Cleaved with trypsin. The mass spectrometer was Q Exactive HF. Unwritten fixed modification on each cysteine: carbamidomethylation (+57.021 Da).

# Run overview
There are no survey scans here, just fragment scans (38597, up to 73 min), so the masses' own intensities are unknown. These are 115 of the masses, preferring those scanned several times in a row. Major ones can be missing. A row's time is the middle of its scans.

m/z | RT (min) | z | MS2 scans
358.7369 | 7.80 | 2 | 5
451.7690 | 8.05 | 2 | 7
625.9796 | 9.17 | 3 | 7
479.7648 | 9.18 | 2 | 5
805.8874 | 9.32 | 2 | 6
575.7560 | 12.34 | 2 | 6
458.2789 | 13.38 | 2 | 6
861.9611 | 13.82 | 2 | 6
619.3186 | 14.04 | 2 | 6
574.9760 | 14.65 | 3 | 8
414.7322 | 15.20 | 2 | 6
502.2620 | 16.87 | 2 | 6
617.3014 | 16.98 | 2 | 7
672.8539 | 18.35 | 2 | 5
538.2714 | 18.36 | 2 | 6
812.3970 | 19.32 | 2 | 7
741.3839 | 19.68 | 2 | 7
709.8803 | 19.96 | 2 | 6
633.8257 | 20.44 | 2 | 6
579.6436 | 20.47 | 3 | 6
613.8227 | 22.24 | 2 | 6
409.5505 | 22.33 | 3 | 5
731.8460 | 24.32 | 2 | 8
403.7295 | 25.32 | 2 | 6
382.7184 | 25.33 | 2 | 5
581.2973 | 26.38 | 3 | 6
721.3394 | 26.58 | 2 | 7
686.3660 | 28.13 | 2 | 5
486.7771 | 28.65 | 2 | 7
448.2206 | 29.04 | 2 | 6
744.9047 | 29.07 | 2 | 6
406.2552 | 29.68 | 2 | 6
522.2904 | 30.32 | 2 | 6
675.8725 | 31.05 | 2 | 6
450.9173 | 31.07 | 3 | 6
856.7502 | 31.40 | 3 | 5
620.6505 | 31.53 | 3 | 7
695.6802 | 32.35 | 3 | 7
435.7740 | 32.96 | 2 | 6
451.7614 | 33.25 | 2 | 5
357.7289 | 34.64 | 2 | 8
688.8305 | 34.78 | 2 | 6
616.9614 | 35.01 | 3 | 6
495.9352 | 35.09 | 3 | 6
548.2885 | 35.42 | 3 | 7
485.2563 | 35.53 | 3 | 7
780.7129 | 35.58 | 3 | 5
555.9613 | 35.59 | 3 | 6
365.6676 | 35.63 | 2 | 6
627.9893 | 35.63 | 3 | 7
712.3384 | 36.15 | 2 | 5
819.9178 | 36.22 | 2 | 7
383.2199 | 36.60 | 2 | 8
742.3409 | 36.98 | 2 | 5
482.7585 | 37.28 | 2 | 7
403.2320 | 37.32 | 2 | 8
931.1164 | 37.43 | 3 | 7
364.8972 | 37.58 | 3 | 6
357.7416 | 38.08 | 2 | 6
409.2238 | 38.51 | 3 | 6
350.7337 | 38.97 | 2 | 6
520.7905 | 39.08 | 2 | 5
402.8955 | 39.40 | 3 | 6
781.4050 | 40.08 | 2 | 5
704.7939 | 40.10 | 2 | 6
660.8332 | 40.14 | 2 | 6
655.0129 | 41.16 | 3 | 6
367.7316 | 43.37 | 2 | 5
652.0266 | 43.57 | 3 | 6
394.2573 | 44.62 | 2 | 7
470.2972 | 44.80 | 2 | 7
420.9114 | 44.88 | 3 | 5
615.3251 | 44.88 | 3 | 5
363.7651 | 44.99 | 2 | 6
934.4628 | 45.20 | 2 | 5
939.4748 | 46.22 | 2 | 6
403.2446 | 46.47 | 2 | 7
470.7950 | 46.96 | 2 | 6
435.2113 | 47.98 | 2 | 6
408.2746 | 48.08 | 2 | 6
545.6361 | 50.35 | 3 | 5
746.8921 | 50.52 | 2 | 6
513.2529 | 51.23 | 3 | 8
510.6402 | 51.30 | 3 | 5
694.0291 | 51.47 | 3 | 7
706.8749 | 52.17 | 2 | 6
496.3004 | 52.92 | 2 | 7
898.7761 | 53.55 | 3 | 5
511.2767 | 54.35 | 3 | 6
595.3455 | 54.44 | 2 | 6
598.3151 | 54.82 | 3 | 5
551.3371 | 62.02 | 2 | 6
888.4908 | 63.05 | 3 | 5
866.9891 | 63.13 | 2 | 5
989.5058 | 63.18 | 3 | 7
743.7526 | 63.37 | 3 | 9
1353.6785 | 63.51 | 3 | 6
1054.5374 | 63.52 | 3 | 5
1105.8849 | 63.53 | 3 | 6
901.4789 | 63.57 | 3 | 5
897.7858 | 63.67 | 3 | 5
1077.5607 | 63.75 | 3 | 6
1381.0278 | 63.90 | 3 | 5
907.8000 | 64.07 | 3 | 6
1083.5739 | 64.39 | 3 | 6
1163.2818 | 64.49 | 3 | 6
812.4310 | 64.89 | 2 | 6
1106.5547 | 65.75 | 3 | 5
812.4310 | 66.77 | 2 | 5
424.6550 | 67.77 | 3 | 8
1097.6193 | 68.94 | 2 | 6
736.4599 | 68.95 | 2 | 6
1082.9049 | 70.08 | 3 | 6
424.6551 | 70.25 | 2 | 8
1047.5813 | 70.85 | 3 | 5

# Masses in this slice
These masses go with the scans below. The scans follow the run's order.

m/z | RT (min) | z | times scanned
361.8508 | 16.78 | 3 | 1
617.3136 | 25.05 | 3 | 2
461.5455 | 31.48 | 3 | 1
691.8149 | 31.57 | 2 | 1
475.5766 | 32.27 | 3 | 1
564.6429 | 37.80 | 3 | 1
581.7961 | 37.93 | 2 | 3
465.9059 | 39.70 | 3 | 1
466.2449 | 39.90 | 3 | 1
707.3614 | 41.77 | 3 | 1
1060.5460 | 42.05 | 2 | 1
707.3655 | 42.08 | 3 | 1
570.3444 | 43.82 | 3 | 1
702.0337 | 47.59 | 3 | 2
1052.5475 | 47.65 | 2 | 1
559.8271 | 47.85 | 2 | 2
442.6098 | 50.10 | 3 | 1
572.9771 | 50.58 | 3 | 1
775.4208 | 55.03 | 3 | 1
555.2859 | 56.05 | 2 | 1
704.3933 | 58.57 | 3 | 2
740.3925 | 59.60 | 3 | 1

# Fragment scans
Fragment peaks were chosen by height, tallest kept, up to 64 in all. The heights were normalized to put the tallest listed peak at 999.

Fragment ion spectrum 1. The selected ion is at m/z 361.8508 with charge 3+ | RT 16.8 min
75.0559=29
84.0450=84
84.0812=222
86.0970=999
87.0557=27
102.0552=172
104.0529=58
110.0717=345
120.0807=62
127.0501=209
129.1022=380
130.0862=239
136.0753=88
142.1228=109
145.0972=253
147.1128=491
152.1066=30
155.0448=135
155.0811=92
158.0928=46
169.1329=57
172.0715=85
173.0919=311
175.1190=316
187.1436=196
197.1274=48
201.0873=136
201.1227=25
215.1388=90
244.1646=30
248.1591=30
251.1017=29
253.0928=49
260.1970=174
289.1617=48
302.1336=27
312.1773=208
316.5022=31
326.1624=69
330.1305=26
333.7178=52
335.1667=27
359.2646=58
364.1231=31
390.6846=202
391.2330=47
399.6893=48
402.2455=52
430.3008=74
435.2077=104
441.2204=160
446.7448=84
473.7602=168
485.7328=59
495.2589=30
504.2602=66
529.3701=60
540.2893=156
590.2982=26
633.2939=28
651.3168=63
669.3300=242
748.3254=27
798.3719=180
Best match: LTAEEVEHR (prob. 99%)
What each peak is: 86.0970 [imm L/I], 110.0717 [imm H], 175.1190 [y1], 173.0919 [internal TA], 145.0972 [internal TA-CO], 669.3300 [y5], 312.1773 [y2], 390.6846 [y6-H2O²⁺], 187.1436 [a2], 798.3719 [y6], 102.0552 [imm E], 441.2204 [y3], 540.2893 [y4], 201.0873 [internal AE], 435.2077 [y7²⁺], 155.0811 [internal TA-H2O], 215.1388 [b2], 84.0450 [imm E-H2O], 326.1624 [y5-H2O²⁺], 651.3168 [y5-H2O], 485.7328 [y8²⁺], 197.1274 [b2-H2O], 399.6893 [y6²⁺], 158.0928 [y1-NH3], 302.1336 [internal TAE], 335.1667 [y5²⁺], 330.1305 [internal AEE]

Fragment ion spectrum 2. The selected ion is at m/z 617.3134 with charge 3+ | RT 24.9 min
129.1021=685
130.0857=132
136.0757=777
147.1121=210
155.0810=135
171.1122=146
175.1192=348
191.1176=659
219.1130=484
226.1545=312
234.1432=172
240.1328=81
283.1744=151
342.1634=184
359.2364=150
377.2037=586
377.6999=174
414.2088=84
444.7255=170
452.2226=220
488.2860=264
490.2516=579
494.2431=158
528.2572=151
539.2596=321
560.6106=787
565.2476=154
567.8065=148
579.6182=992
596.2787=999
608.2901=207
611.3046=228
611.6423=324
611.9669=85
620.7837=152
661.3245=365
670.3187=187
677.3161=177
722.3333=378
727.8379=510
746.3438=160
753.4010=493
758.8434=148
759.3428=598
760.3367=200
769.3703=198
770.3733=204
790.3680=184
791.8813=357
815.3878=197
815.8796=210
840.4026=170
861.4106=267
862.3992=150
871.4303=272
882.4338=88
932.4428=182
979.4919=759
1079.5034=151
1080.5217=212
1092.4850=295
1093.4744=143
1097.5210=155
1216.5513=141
Best match: LGPKDVCTPEHQELAR (prob. 99%)
What each peak is: 579.6182 [y15³⁺], 560.6106 [y14³⁺], 979.4919 [y8], 377.2037 [y6²⁺], 490.2516 [y8²⁺], 727.8379 [y12²⁺], 753.4010 [y6], 661.3245 [y11-H2O²⁺], 791.8813 [y13²⁺], 175.1192 [y1], 611.6423 [prec-NH3³⁺], 871.4303 [b8], 488.2860 [y4], 611.3046 [prec-H2O³⁺], 1080.5217 [y9], 770.3733 [b7], 670.3187 [y11²⁺], 840.4026 [y14²⁺], 746.3438 [b13²⁺], 1097.5210 [b10], 620.7837 [y10²⁺], 283.1744 [internal GPK], 1079.5034 [b10-H2O], 528.2572 [y13³⁺], 359.2364 [y3], 171.1122 [b2], 1216.5513 [b11-H2O], 882.4338 [y7]

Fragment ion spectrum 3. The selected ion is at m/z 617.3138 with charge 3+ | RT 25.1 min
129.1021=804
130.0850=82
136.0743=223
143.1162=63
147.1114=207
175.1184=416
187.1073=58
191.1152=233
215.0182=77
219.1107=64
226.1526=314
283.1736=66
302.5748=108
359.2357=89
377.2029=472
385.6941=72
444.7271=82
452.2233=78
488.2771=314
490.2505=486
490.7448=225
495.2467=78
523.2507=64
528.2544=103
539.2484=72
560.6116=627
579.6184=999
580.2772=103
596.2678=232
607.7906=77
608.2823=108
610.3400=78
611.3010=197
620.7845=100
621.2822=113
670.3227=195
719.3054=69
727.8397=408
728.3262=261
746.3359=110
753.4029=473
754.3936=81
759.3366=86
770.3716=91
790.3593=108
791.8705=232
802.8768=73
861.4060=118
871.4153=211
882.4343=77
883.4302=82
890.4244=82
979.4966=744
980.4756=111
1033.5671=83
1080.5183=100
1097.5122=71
Same precursor as scan 2 and at about the same time. Shared peaks include that scan's y7, y8, y8²⁺, y10²⁺, y11²⁺, y12²⁺, y13²⁺ and y13³⁺.
Best match: LGPKDVCTPEHQELAR (prob. 99%)
What each peak is: 979.4966 [y8], 490.2505 [y8²⁺], 753.4029 [y6], 377.2029 [y6²⁺], 175.1184 [y1], 727.8397 [y12²⁺], 226.1526 [internal PK], 488.2771 [y4], 791.8705 [y13²⁺], 871.4153 [b8], 611.3010 [prec-H2O³⁺], 670.3227 [y11²⁺], 621.2822 [y10²⁺ M+1], 746.3359 [b13²⁺], 528.2544 [y13³⁺], 1080.5183 [b10-NH3], 620.7845 [y10²⁺], 770.3716 [b7], 359.2357 [y3], 883.4302 [y7 M+1], 610.3400 [b6], 882.4343 [y7], 802.8768 [b14²⁺], 385.6941 [b7²⁺], 1097.5122 [b10], 719.3054 [y12-NH3²⁺], 283.1736 [internal GPK], 143.1162 [a2]

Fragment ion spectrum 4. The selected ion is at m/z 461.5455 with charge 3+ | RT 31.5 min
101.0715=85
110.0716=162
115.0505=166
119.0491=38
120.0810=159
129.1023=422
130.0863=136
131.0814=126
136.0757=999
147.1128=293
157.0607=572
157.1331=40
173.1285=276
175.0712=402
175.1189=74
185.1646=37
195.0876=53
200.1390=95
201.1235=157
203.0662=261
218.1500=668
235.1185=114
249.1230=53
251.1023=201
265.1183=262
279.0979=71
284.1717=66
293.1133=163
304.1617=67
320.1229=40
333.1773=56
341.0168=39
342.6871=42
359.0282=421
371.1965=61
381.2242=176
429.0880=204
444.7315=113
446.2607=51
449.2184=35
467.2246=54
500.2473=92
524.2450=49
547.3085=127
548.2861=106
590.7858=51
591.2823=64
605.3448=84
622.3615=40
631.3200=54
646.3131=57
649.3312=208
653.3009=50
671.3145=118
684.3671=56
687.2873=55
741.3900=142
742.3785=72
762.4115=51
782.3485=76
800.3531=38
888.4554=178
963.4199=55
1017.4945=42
Best match: SEYDFGHTLDAK (prob. 98%)
What each peak is: 136.0757 [imm Y], 218.1500 [y2], 129.1023 [y1-H2O], 147.1128 [y1], 888.4554 [y8], 110.0716 [imm H], 120.0810 [imm F], 201.1235 [y2-NH3], 741.3900 [y7], 130.0863 [y1-NH3], 547.3085 [y5], 444.7315 [y8²⁺], 200.1390 [y2-H2O], 371.1965 [y7²⁺], 684.3671 [y6], 333.1773 [y3], 467.2246 [internal HTLD], 446.2607 [y4], 342.6871 [y6²⁺], 320.1229 [internal DFG]

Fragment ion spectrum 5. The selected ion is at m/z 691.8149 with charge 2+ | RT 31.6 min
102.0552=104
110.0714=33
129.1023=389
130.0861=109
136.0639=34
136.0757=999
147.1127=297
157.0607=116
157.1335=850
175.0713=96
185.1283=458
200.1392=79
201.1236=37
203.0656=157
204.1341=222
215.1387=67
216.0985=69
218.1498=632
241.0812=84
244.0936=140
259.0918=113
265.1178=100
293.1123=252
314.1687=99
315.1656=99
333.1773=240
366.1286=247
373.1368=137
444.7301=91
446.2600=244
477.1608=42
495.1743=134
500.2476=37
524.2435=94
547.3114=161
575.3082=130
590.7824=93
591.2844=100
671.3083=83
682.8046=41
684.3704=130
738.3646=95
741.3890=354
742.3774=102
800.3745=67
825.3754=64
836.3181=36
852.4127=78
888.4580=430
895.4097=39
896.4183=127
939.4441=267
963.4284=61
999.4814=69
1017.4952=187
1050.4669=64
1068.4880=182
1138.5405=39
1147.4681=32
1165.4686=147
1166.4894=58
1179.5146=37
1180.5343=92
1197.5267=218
The same neutral mass as scan 4, in a different charge state and at about the same time. Shared peaks include that scan's y2, y3, y4, y5, y6, y7, y8 and y8²⁺.
Best match: SEYDFGHTLDAK (prob. 99%)
What each peak is: 136.0757 [imm Y], 218.1498 [y2], 888.4580 [y8], 129.1023 [y1-H2O], 741.3890 [y7], 147.1127 [y1], 293.1123 [internal EY], 446.2600 [y4], 333.1773 [y3], 547.3114 [y5], 1165.4686 [b10], 495.1743 [b4], 684.3704 [y6], 130.0861 [y1-NH3], 102.0552 [imm E], 265.1178 [internal EY-CO], 315.1656 [y3-H2O], 444.7301 [y8²⁺], 200.1392 [y2-H2O], 215.1387 [internal TL], 1050.4669 [b9], 477.1608 [b4-H2O], 682.8046 [prec-H2O²⁺], 201.1236 [y2-NH3], 836.3181 [b7], 110.0714 [imm H], 1147.4681 [b10-H2O]
Likely also present: ALEESNYELEGK, 2+, precursor 691.33. Ions: 185.1283 [b2], 204.1341 [y2], 314.1687 [b3], 738.3646 [y6], 852.4127 [y7], 939.4441 [y8], 1068.4880 [y9], 1197.5267 [y10]

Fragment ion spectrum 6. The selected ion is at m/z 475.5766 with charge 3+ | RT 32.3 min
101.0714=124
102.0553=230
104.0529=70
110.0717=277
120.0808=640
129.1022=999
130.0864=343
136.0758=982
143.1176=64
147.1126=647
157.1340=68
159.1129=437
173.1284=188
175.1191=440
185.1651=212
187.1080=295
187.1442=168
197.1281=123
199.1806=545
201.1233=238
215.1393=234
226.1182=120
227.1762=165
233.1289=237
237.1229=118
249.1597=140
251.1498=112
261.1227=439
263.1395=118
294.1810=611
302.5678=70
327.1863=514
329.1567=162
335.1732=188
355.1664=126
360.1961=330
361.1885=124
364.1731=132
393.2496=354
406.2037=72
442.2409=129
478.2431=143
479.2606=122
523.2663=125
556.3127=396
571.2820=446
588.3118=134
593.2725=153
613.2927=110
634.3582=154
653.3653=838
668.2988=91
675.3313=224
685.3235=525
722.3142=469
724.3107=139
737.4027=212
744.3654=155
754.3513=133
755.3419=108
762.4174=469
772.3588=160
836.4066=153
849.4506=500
Best match: GDRIENSPYVFK (prob. 99%)
What each peak is: 129.1022 [y1-H2O], 136.0758 [imm Y], 653.3653 [y5], 147.1126 [y1], 120.0808 [imm F], 294.1810 [y2], 685.3235 [b6], 327.1863 [y5²⁺], 571.2820 [b5], 261.1227 [internal PY], 556.3127 [y4], 393.2496 [y3], 130.0864 [y1-NH3], 233.1289 [internal PY-CO], 102.0553 [imm E], 329.1567 [b3], 772.3588 [b7], 744.3654 [a7], 754.3513 [b7-H2O], 442.2409 [b4], 197.1281 [y3²⁺], 263.1395 [internal YV], 668.2988 [b6-NH3]

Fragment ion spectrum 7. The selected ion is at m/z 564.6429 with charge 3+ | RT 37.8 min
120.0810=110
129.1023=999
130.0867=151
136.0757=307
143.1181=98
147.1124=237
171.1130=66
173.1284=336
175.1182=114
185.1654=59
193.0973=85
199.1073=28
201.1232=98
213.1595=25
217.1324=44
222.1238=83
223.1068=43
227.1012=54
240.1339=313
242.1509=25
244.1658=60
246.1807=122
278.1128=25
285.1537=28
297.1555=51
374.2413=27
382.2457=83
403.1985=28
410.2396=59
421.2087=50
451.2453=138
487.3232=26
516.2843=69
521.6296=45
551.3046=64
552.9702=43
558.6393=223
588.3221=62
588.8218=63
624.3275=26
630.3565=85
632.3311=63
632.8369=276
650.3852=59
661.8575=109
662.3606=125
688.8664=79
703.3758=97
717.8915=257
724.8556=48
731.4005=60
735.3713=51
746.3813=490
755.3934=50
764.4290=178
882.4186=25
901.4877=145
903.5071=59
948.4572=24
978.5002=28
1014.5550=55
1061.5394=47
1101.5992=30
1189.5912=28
Best match: EKGIYSLHNYLQVK (prob. 99%)
What each peak is: 129.1023 [y1-H2O], 240.1339 [b2-H2O], 136.0757 [imm Y], 632.8369 [y10²⁺], 717.8915 [y12²⁺], 147.1124 [y1], 558.6393 [prec-H2O³⁺], 764.4290 [y6], 130.0867 [y1-NH3], 901.4877 [y7], 451.2453 [y7²⁺], 246.1807 [y2], 551.3046 [y9²⁺], 244.1658 [y4²⁺], 650.3852 [y5], 410.2396 [b4-H2O], 297.1555 [b3-H2O], 421.2087 [internal GIYS], 521.6296 [y13³⁺], 1101.5992 [y9], 374.2413 [y3], 487.3232 [y4], 624.3275 [y10-NH3²⁺]

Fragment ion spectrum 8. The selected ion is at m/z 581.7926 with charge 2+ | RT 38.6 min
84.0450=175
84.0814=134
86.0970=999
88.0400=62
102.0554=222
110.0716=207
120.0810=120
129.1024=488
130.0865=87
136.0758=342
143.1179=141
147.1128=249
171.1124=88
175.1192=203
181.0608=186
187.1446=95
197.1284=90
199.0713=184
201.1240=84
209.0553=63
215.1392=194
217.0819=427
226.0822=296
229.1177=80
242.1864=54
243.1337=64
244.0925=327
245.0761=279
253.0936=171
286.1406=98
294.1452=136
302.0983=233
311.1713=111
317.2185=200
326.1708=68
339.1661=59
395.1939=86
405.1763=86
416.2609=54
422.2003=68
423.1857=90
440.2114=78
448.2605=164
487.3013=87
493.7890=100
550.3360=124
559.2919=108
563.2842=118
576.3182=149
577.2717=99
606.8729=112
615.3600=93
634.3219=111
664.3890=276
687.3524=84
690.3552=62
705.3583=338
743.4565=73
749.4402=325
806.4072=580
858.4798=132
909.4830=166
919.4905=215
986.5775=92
Best match: QDLTEQMGLK (prob. 99%)
What each peak is: 86.0970 [imm L/I], 806.4072 [y7], 129.1024 [y1-H2O], 705.3583 [y6], 244.0925 [b2], 226.0822 [b2-H2O], 147.1128 [y1], 102.0554 [imm E], 919.4905 [y8], 317.2185 [y3], 84.0450 [imm E-H2O], 448.2605 [y4], 576.3182 [y5], 84.0814 [imm K-NH3], 559.2919 [y5-NH3], 130.0865 [y1-NH3], 395.1939 [y7-NH3²⁺], 687.3524 [y6-H2O], 440.2114 [b4-H2O], 88.0400 [imm D], 339.1661 [b3-H2O], 242.1864 [y2-H2O]
Likely also present: DEGIDLLKDKQALQR, 3+, precursor 581.32. Ions: 175.1192 [y1], 245.0761 [b2], 302.0983 [b3], 416.2609 [y3], 487.3013 [y4], 615.3600 [y5], 743.4565 [y6], 858.4798 [y7], 986.5775 [y8]

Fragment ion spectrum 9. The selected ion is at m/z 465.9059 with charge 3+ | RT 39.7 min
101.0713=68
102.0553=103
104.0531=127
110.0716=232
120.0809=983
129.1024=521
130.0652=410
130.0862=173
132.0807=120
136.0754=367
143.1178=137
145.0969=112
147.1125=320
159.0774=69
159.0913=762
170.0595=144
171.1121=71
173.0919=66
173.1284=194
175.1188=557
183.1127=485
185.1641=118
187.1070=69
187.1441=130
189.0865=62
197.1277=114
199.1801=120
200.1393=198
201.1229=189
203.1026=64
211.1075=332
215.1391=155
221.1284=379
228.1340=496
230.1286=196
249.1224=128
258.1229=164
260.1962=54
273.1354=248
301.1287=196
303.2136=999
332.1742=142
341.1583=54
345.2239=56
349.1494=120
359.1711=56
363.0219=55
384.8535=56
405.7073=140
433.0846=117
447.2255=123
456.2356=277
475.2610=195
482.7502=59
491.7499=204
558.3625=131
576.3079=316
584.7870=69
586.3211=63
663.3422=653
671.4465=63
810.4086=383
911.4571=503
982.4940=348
Best match: LNWATFSTGDKR (prob. 99%)
What each peak is: 303.2136 [y2], 120.0809 [imm F], 159.0913 [imm W], 663.3422 [y6], 175.1188 [y1], 911.4571 [y8], 228.1340 [b2], 810.4086 [y7], 221.1284 [internal TF-CO], 982.4940 [y9], 211.1075 [b2-NH3], 576.3079 [y5], 456.2356 [y8²⁺], 273.1354 [internal NW-CO], 491.7499 [y9²⁺], 200.1393 [a2], 301.1287 [internal NW], 230.1286 [internal WA-CO], 475.2610 [y4], 258.1229 [internal WA], 332.1742 [y6²⁺], 405.7073 [y7²⁺], 249.1224 [internal TF], 447.2255 [y8-H2O²⁺], 145.0969 [internal AT-CO], 159.0774 [internal TG], 584.7870 [y10²⁺], 173.0919 [internal AT], 189.0865 [internal ST], 482.7502 [y9-H2O²⁺], 359.1711 [internal WAT], 341.1583 [internal WAT-H2O]

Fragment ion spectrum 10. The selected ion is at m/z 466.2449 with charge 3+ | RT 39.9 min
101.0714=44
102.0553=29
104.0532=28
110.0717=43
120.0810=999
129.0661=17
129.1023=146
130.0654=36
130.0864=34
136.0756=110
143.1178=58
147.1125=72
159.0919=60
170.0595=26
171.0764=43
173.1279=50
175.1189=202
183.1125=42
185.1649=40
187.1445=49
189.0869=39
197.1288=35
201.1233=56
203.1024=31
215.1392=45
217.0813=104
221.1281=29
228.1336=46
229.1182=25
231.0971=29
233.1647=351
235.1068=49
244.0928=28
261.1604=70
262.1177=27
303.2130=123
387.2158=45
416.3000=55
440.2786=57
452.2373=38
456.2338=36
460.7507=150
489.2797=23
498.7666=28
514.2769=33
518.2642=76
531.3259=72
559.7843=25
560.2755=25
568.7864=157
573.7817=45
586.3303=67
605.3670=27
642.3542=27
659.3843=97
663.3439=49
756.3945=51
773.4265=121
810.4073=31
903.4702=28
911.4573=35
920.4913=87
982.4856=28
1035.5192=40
Best match: LNWATFSTGDKR isolated at M+1 (prob. 65%)
What each peak is: 120.0810 [imm F], 175.1189 [y1], 303.2130 [y2], 159.0919 [imm W], 663.3439 [y6], 228.1336 [b2], 456.2338 [y8²⁺], 911.4573 [y8], 810.4073 [y7], 982.4856 [y9]

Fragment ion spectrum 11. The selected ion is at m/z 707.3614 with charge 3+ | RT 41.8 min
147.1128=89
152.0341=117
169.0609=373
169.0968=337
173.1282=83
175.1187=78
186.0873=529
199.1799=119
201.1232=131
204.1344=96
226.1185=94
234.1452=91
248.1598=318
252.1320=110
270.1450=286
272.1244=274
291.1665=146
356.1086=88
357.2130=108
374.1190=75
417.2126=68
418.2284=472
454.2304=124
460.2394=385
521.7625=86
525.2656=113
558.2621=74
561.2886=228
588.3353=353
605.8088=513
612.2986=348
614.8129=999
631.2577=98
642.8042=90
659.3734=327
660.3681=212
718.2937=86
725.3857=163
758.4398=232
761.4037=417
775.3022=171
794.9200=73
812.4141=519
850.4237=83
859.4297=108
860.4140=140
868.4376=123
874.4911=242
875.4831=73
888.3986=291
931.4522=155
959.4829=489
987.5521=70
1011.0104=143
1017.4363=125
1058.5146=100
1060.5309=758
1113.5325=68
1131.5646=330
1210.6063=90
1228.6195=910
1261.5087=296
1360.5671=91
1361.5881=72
Best match: VGDIM(+15.99)TEENKLITVTPDTK (prob. 99%)
What each peak is: 761.4037 [y7], 460.2394 [y4], 248.1598 [y2], 272.1244 [b3], 874.4911 [y8], 561.2886 [y5], 1011.0104 [y18²⁺], 868.4376 [y15²⁺], 859.4297 [y15-H2O²⁺], 147.1128 [y1], 558.2621 [b10-H2O²⁺], 794.9200 [y14²⁺]

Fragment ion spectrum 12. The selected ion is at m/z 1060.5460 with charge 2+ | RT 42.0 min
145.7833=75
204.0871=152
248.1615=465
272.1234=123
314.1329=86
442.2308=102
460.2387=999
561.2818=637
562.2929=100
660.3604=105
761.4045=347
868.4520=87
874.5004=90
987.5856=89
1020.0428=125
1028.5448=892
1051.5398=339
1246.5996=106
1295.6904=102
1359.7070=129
The same neutral mass as scan 11, at another charge and at about the same time. Recurring here: scan 11's b3, y2, y4, y5, y7, y8 and y15²⁺.
Best match: VGDIM(+15.99)TEENKLITVTPDTK (prob. 99%)
What each peak is: 460.2387 [y4], 1028.5448 [prec-CH4SO²⁺], 561.2818 [y5], 248.1615 [y2], 761.4045 [y7], 1051.5398 [prec-H2O²⁺], 1359.7070 [b12], 272.1234 [b3], 1246.5996 [b11], 660.3604 [y6], 1295.6904 [b12-CH4SO], 442.2308 [y4-H2O], 874.5004 [y8], 987.5856 [y9], 868.4520 [y15²⁺]

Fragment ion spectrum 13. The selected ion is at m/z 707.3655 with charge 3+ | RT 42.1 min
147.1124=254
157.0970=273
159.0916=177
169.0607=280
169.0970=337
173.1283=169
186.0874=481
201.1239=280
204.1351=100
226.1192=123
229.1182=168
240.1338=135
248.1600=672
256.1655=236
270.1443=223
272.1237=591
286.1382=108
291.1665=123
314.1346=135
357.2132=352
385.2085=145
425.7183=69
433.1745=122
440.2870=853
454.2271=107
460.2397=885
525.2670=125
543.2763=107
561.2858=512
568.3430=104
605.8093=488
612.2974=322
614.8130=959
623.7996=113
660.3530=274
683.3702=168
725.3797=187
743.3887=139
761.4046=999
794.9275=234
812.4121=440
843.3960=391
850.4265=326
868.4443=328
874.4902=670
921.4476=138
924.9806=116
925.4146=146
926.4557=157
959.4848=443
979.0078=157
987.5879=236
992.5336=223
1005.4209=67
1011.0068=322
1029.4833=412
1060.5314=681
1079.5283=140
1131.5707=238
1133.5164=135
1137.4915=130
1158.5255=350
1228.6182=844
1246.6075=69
The same neutral mass as scan 12, at another charge and at about the same time. Recurring here: that scan's y2, y4, y5, y6, y7, y8, y9 and y15²⁺.
Best match: VGDIM(+15.99)TEENKLITVTPDTK (prob. 99%)
What each peak is: 761.4046 [y7], 460.2397 [y4], 248.1600 [y2], 874.4902 [y8], 272.1237 [b3], 561.2858 [y5], 357.2132 [a4], 868.4443 [y15²⁺], 1011.0068 [y18²⁺], 660.3530 [y6], 157.0970 [b2], 147.1124 [y1], 987.5879 [y9], 794.9275 [y14²⁺], 979.0078 [y18-CH4SO²⁺], 385.2085 [b4], 743.3887 [y7-H2O], 314.1346 [internal TPD], 1133.5164 [b10], 433.1745 [internal GDIM(+15.99)], 924.9806 [y16²⁺], 623.7996 [b11²⁺], 286.1382 [internal GDI], 543.2763 [y5-H2O], 1246.6075 [b11], 1005.4209 [b9]

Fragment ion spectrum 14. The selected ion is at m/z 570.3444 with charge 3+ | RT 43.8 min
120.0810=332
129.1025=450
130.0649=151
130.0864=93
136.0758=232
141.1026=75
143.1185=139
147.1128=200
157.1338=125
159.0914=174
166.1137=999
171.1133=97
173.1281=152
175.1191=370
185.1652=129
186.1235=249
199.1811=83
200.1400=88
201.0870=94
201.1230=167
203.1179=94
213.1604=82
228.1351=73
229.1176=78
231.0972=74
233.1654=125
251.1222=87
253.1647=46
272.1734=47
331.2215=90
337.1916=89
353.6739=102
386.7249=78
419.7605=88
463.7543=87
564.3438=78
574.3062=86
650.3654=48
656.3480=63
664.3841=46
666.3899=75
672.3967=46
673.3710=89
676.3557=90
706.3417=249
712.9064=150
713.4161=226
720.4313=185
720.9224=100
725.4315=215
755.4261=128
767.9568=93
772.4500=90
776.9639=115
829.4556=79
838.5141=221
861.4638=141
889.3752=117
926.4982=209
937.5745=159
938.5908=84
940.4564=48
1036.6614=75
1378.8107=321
Best match: LRELVNLVVVAGDRR (prob. 99%)
What each peak is: 166.1137 [y2²⁺], 175.1191 [y1], 1378.8107 [b13], 838.5141 [b7], 725.4315 [b6], 937.5745 [b8], 755.4261 [y7-NH3], 767.9568 [b14²⁺], 331.2215 [y2], 772.4500 [y7], 337.1916 [y6²⁺], 673.3710 [y6], 419.7605 [b7²⁺], 574.3062 [y5], 386.7249 [y7²⁺], 564.3438 [prec-H2O³⁺], 1036.6614 [b9], 228.1351 [internal VAG], 656.3480 [y6-NH3], 253.1647 [b2-NH3]

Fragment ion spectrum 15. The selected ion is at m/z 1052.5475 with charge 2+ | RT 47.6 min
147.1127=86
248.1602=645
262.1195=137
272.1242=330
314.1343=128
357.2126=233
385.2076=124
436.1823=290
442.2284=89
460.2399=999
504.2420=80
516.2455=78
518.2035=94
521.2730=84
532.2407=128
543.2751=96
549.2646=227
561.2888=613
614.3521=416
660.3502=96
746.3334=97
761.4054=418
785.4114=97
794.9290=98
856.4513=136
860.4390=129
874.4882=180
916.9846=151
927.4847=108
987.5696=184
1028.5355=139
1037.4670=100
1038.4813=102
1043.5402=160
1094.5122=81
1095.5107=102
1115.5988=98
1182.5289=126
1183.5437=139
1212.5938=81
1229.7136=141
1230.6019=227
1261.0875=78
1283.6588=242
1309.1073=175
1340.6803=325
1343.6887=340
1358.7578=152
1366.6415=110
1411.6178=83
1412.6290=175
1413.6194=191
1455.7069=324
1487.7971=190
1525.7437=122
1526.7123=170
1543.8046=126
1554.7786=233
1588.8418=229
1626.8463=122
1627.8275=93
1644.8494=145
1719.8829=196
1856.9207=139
Relative to scan 11, the neutral mass is about 15.98 Da lighter. Recurring here: that scan's b3, y1, y2, y4, y5, y7, y8 and y14²⁺. Moved by the same mass, divided by the ion's charge: that scan's y15²⁺ to 860.4390.
Best match: VGDIMTEENKLITVTPDTK (prob. 99%)
What each peak is: 460.2399 [y4], 248.1602 [y2], 561.2888 [y5], 761.4054 [y7], 1343.6887 [b12], 272.1242 [b3], 357.2126 [a4], 1588.8418 [y14], 1230.6019 [b11], 1719.8829 [y15], 1487.7971 [y13], 987.5696 [y9], 874.4882 [y8], 1043.5402 [prec-H2O²⁺], 1358.7578 [y12], 916.9846 [y16²⁺], 1644.8494 [b15], 1229.7136 [y11], 1856.9207 [b17], 860.4390 [y15²⁺], 314.1343 [internal TPD], 1543.8046 [b14], 385.2076 [b4], 1626.8463 [b15-H2O], 794.9290 [y14²⁺], 746.3334 [b7], 660.3502 [y6], 543.2751 [y5-H2O], 1627.8275 [b15-NH3], 442.2284 [y4-H2O], 147.1127 [y1], 1212.5938 [b11-H2O], 516.2455 [b5]

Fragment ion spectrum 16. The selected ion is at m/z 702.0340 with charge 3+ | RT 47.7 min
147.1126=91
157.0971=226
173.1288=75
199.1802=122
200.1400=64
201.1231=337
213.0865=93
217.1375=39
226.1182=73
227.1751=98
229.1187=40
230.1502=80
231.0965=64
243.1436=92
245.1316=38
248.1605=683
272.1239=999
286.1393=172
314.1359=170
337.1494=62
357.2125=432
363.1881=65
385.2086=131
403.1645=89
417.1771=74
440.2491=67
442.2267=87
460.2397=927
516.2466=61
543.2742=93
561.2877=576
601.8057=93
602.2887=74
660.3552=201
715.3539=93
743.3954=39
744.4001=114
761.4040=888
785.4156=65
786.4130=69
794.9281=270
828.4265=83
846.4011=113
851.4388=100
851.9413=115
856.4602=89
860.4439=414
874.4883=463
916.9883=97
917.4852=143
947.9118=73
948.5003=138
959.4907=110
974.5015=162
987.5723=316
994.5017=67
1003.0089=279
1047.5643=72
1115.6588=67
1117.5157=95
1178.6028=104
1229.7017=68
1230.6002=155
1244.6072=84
Same neutral mass as scan 15, at another charge and at about the same time. The peaks in common include scan 15's y6, y7, y8, y9, y11, y14²⁺, y15²⁺ and y16²⁺.
Best match: VGDIMTEENKLITVTPDTK (prob. 99%)
What each peak is: 272.1239 [b3], 460.2397 [y4], 761.4040 [y7], 248.1605 [y2], 561.2877 [y5], 874.4883 [y8], 357.2125 [a4], 860.4439 [y15²⁺], 201.1231 [internal TV], 987.5723 [y9], 1003.0089 [y18²⁺], 794.9281 [y14²⁺], 157.0971 [b2], 660.3552 [y6], 286.1393 [internal GDI], 314.1359 [internal TPD], 974.5015 [y17²⁺], 1230.6002 [b11], 917.4852 [y16²⁺ M+1], 385.2086 [b4], 199.1802 [internal LI-CO], 851.9413 [y15-H2O²⁺ M+1], 744.4001 [y13²⁺], 851.4388 [y15-H2O²⁺], 227.1751 [internal LI], 916.9883 [y16²⁺], 1117.5157 [b10], 213.0865 [internal PD], 543.2742 [y5-H2O], 243.1436 [internal NK], 147.1126 [y1], 442.2267 [y4-H2O], 230.1502 [y2-H2O], 173.1288 [internal TV-CO], 417.1771 [internal GDIM], 786.4130 [y14-NH3²⁺], 1229.7017 [y11], 994.5017 [y18-NH3²⁺], 1115.6588 [y10], 363.1881 [y3], 231.0965 [internal TE], 516.2466 [b5], 229.1187 [internal DI], 217.1375 [internal IM-CO], 743.3954 [y7-H2O], 245.1316 [internal IM]

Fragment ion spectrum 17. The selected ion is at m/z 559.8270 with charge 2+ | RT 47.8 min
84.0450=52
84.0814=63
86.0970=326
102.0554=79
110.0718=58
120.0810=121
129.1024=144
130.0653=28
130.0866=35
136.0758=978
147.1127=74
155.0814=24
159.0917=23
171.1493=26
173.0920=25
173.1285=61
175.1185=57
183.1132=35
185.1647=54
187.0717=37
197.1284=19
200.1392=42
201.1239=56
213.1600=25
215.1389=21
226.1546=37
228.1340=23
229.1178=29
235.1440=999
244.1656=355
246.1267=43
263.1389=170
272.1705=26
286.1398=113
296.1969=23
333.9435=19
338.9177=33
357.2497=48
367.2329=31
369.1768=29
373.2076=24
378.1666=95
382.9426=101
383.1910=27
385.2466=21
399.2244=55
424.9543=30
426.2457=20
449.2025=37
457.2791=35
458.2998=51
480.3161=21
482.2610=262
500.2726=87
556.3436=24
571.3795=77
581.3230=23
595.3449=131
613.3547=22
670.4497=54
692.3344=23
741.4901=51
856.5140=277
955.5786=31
Best match: YVDAVLTIPK (prob. 99%)
What each peak is: 235.1440 [a2], 136.0758 [imm Y], 244.1656 [y2], 86.0970 [imm L/I], 856.5140 [y8], 263.1389 [b2], 129.1024 [y1-H2O], 286.1398 [internal VDA], 378.1666 [b3], 571.3795 [y5], 147.1127 [y1], 84.0814 [imm K-NH3], 399.2244 [internal DAVL], 670.4497 [y6], 185.1647 [internal VL-CO], 458.2998 [y4], 741.4901 [y7], 357.2497 [y3], 187.0717 [internal DA], 449.2025 [b4], 226.1546 [y2-H2O], 130.0866 [y1-NH3], 955.5786 [y9], 213.1600 [internal VL], 215.1389 [internal LT], 385.2466 [internal AVLT], 197.1284 [internal LT-H2O]

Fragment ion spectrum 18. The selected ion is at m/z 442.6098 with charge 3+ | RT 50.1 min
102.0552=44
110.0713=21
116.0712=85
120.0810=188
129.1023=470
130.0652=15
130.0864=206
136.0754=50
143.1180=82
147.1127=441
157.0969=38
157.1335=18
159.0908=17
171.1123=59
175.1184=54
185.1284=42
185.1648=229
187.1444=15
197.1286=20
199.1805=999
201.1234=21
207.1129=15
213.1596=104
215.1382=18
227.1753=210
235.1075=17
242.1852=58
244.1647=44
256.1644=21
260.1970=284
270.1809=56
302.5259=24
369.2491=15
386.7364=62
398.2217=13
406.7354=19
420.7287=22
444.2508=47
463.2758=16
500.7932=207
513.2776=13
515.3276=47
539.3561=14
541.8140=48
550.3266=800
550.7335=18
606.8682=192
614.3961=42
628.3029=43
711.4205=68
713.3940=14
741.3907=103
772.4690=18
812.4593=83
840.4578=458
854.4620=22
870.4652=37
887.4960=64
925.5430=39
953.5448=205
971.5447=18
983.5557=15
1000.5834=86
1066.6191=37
Best match: LIVLDRLNELK (prob. 98%)
What each peak is: 199.1805 [a2], 550.3266 [y9²⁺], 129.1023 [y1-H2O], 147.1127 [y1], 260.1970 [y2], 185.1648 [internal IV-CO], 227.1753 [b2], 500.7932 [y8²⁺], 130.0864 [y1-NH3], 606.8682 [y10²⁺], 213.1596 [internal IV], 1000.5834 [y8], 887.4960 [y7], 386.7364 [y6²⁺], 242.1852 [y2-H2O], 541.8140 [y9-NH3²⁺], 444.2508 [y7²⁺], 102.0552 [imm E], 870.4652 [y7-NH3], 1066.6191 [b9], 772.4690 [y6], 983.5557 [y8-NH3], 513.2776 [internal RLNE]

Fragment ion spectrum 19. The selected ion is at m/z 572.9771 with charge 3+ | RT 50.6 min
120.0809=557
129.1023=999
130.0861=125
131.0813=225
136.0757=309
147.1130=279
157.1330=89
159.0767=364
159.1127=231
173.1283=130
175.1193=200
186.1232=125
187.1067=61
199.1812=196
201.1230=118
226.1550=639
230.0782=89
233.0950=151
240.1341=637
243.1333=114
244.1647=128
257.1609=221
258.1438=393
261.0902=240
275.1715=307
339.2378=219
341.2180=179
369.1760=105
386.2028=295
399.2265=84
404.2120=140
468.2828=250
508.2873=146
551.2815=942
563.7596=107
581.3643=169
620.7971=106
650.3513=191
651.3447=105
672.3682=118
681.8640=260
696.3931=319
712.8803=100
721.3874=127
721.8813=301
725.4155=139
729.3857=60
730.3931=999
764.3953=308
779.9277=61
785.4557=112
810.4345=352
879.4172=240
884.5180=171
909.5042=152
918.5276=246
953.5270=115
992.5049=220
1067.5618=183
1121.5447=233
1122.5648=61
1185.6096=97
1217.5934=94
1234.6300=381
Best match: not identified

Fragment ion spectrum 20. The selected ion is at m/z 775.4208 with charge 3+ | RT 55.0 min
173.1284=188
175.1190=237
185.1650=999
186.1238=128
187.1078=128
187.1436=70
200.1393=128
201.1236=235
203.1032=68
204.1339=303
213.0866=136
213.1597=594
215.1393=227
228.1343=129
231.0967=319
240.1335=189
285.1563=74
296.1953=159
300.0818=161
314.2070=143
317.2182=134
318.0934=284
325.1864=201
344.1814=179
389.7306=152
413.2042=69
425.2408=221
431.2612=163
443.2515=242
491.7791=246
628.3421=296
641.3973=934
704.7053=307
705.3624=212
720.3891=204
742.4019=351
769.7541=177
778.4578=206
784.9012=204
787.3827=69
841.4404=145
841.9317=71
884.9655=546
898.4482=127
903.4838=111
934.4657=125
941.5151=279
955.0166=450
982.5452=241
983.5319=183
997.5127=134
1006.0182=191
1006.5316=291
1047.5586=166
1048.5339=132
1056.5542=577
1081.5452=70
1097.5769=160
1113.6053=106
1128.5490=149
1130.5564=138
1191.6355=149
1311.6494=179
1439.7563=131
Best match: VLTEISLEKDVDGFHPLNIGK (prob. 99%)
What each peak is: 185.1650 [a2], 641.3973 [y6], 213.1597 [b2], 1056.5542 [y19²⁺], 884.9655 [y16²⁺], 742.4019 [y20³⁺], 231.0967 [internal TE], 704.7053 [y19³⁺], 204.1339 [y2], 941.5151 [y17²⁺], 491.7791 [y9²⁺], 443.2515 [b4], 982.5452 [y9], 201.1236 [internal IS], 215.1393 [internal LT], 425.2408 [b4-H2O], 778.4578 [y7], 784.9012 [y14²⁺], 720.3891 [y13²⁺], 325.1864 [internal PLN], 1006.0182 [y18²⁺], 173.1284 [internal IS-CO], 1311.6494 [y12], 344.1814 [internal LTE], 769.7541 [prec-NH3³⁺], 1047.5586 [y19-H2O²⁺], 431.2612 [y4], 1097.5769 [y10], 296.1953 [b3-H2O], 389.7306 [y7²⁺], 841.4404 [y15²⁺], 314.2070 [b3], 213.0866 [internal TE-H2O], 997.5127 [y18-NH3²⁺], 317.2182 [y3], 1439.7563 [y13], 228.1343 [internal LN], 200.1393 [internal LN-CO], 186.1238 [y2-H2O], 187.1078 [y2-NH3], 285.1563 [internal NIG], 187.1436 [internal LT-CO], 203.1032 [internal TE-CO]

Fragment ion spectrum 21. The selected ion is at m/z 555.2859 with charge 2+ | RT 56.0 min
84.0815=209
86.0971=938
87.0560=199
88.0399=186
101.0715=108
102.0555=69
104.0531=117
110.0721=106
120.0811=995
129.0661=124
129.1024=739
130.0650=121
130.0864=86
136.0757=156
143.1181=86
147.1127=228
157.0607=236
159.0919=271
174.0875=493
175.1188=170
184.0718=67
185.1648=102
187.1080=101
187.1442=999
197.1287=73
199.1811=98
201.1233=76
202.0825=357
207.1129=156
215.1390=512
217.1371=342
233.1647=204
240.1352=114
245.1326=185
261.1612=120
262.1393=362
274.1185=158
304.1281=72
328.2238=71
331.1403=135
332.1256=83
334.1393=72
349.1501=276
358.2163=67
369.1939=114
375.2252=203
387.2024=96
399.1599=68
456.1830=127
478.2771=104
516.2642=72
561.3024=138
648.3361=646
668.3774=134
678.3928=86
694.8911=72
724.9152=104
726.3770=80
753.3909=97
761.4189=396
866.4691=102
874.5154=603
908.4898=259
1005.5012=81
Best match: NSFISWIDK (prob. 99%)
What each peak is: 120.0811 [imm F], 86.0971 [imm L/I], 129.1024 [y1-H2O], 648.3361 [y5], 174.0875 [a2], 761.4189 [y6], 262.1393 [y2], 202.0825 [b2], 349.1501 [b3], 159.0919 [imm W], 908.4898 [y7], 147.1127 [y1], 84.0815 [imm K-NH3], 233.1647 [internal FI-CO], 375.2252 [y3], 87.0560 [a1], 88.0399 [imm D], 274.1185 [internal SW], 561.3024 [y4], 331.1403 [b3-H2O], 261.1612 [internal FI], 369.1939 [internal ISW-H2O], 387.2024 [internal ISW], 130.0864 [y1-NH3], 332.1256 [b3-NH3], 201.1233 [internal IS], 184.0718 [b2-H2O]

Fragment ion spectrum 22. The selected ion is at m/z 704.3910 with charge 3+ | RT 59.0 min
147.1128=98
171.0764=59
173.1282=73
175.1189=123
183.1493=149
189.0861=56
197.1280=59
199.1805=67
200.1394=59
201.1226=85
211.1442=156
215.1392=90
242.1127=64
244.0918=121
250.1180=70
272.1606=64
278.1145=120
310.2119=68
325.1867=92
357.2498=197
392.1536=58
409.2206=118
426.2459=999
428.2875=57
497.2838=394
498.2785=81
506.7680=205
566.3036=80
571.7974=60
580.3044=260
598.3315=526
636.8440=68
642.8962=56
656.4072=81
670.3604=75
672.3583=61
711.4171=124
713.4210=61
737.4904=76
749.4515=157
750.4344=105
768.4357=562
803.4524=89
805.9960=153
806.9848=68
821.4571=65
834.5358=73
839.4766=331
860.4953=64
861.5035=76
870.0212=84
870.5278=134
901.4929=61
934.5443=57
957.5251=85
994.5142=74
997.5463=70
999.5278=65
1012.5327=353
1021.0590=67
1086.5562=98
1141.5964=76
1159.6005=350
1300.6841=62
Best match: ESGTE(+14.02)KPVVAFIAGLTAPPGR (prob. 15%); or E(+14.02)SGTEKPVVAFIAGLTAPPGR (prob. 15%); or ESGTEK(+14.02)PVVAFIAGLTAPPGR (prob. 5%)
What each peak is for the first candidate: 426.2459 [y4], 768.4357 [y8], 598.3315 [y6], 497.2838 [y5], 1012.5327 [b10], 1159.6005 [b11], 839.4766 [y9], 580.3044 [b11²⁺], 506.7680 [b10²⁺], 711.4171 [y7], 175.1189 [y1], 409.2206 [y4-NH3], 215.1392 [internal LT], 1141.5964 [b11-H2O], 994.5142 [b10-H2O], 636.8440 [b12²⁺], 821.4571 [y9-H2O], 860.4953 [y17-NH3²⁺], 272.1606 [internal E(+14.02)K], 672.3583 [b13²⁺], 197.1280 [internal PV], 934.5443 [y10-H2O], 189.0861 [a2]

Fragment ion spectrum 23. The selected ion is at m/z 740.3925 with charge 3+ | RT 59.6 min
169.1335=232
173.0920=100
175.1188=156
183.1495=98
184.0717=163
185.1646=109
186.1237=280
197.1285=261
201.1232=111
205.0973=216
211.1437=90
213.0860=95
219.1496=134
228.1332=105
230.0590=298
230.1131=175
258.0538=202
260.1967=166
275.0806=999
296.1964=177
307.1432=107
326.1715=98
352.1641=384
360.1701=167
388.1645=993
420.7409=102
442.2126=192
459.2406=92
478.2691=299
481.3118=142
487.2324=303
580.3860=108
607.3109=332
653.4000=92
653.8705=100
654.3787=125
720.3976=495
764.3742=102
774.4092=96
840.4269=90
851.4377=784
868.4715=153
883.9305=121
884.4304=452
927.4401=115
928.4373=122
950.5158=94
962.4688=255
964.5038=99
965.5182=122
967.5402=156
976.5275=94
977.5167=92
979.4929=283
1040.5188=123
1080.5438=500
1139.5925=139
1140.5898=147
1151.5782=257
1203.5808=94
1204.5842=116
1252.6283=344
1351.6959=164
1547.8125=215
Best match: CNLVGKPVVTATQMLESMIK (prob. 99%)
What each peak is: 275.0806 [b2], 388.1645 [b3], 851.4377 [y7], 1080.5438 [y9], 720.3976 [y6], 1252.6283 [y11], 607.3109 [y5], 487.2324 [b4], 478.2691 [y4], 979.4929 [y8], 186.1237 [internal GK], 197.1285 [internal PV], 1151.5782 [y10], 962.4688 [y8-NH3], 169.1335 [internal PV-CO], 1547.8125 [y14], 258.0538 [b2-NH3], 296.1964 [internal PVV], 230.1131 [internal TQ], 360.1701 [a3], 260.1967 [y2], 1351.6959 [y12], 967.5402 [b9], 868.4715 [b8], 201.1232 [internal VT], 228.1332 [internal NL], 173.0920 [internal TA], 774.4092 [y14²⁺], 950.5158 [b9-NH3], 459.2406 [a4]

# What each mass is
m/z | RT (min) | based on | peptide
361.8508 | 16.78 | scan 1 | LTAEEVEHR
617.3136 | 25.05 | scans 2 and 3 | LGPKDVCTPEHQELAR
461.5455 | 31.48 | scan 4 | SEYDFGHTLDAK
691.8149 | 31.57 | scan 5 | SEYDFGHTLDAK
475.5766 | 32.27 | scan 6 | GDRIENSPYVFK
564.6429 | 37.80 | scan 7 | EKGIYSLHNYLQVK
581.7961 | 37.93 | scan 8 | QDLTEQMGLK
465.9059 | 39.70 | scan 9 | LNWATFSTGDKR
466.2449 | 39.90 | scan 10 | LNWATFSTGDKR isolated at M+1 (uncertain)
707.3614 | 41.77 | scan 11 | VGDIM(+15.99)TEENKLITVTPDTK
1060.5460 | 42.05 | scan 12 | VGDIM(+15.99)TEENKLITVTPDTK
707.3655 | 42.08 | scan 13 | VGDIM(+15.99)TEENKLITVTPDTK
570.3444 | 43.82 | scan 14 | LRELVNLVVVAGDRR
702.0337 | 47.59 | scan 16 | VGDIMTEENKLITVTPDTK
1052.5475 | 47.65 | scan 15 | VGDIMTEENKLITVTPDTK
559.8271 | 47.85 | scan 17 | YVDAVLTIPK
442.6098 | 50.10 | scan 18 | LIVLDRLNELK
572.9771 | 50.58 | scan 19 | unlabelled
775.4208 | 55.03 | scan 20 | VLTEISLEKDVDGFHPLNIGK
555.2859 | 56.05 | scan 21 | NSFISWIDK
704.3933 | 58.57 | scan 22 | ESGTE(+14.02)KPVVAFIAGLTAPPGR (only a guess)
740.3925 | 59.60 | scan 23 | CNLVGKPVVTATQMLESMIK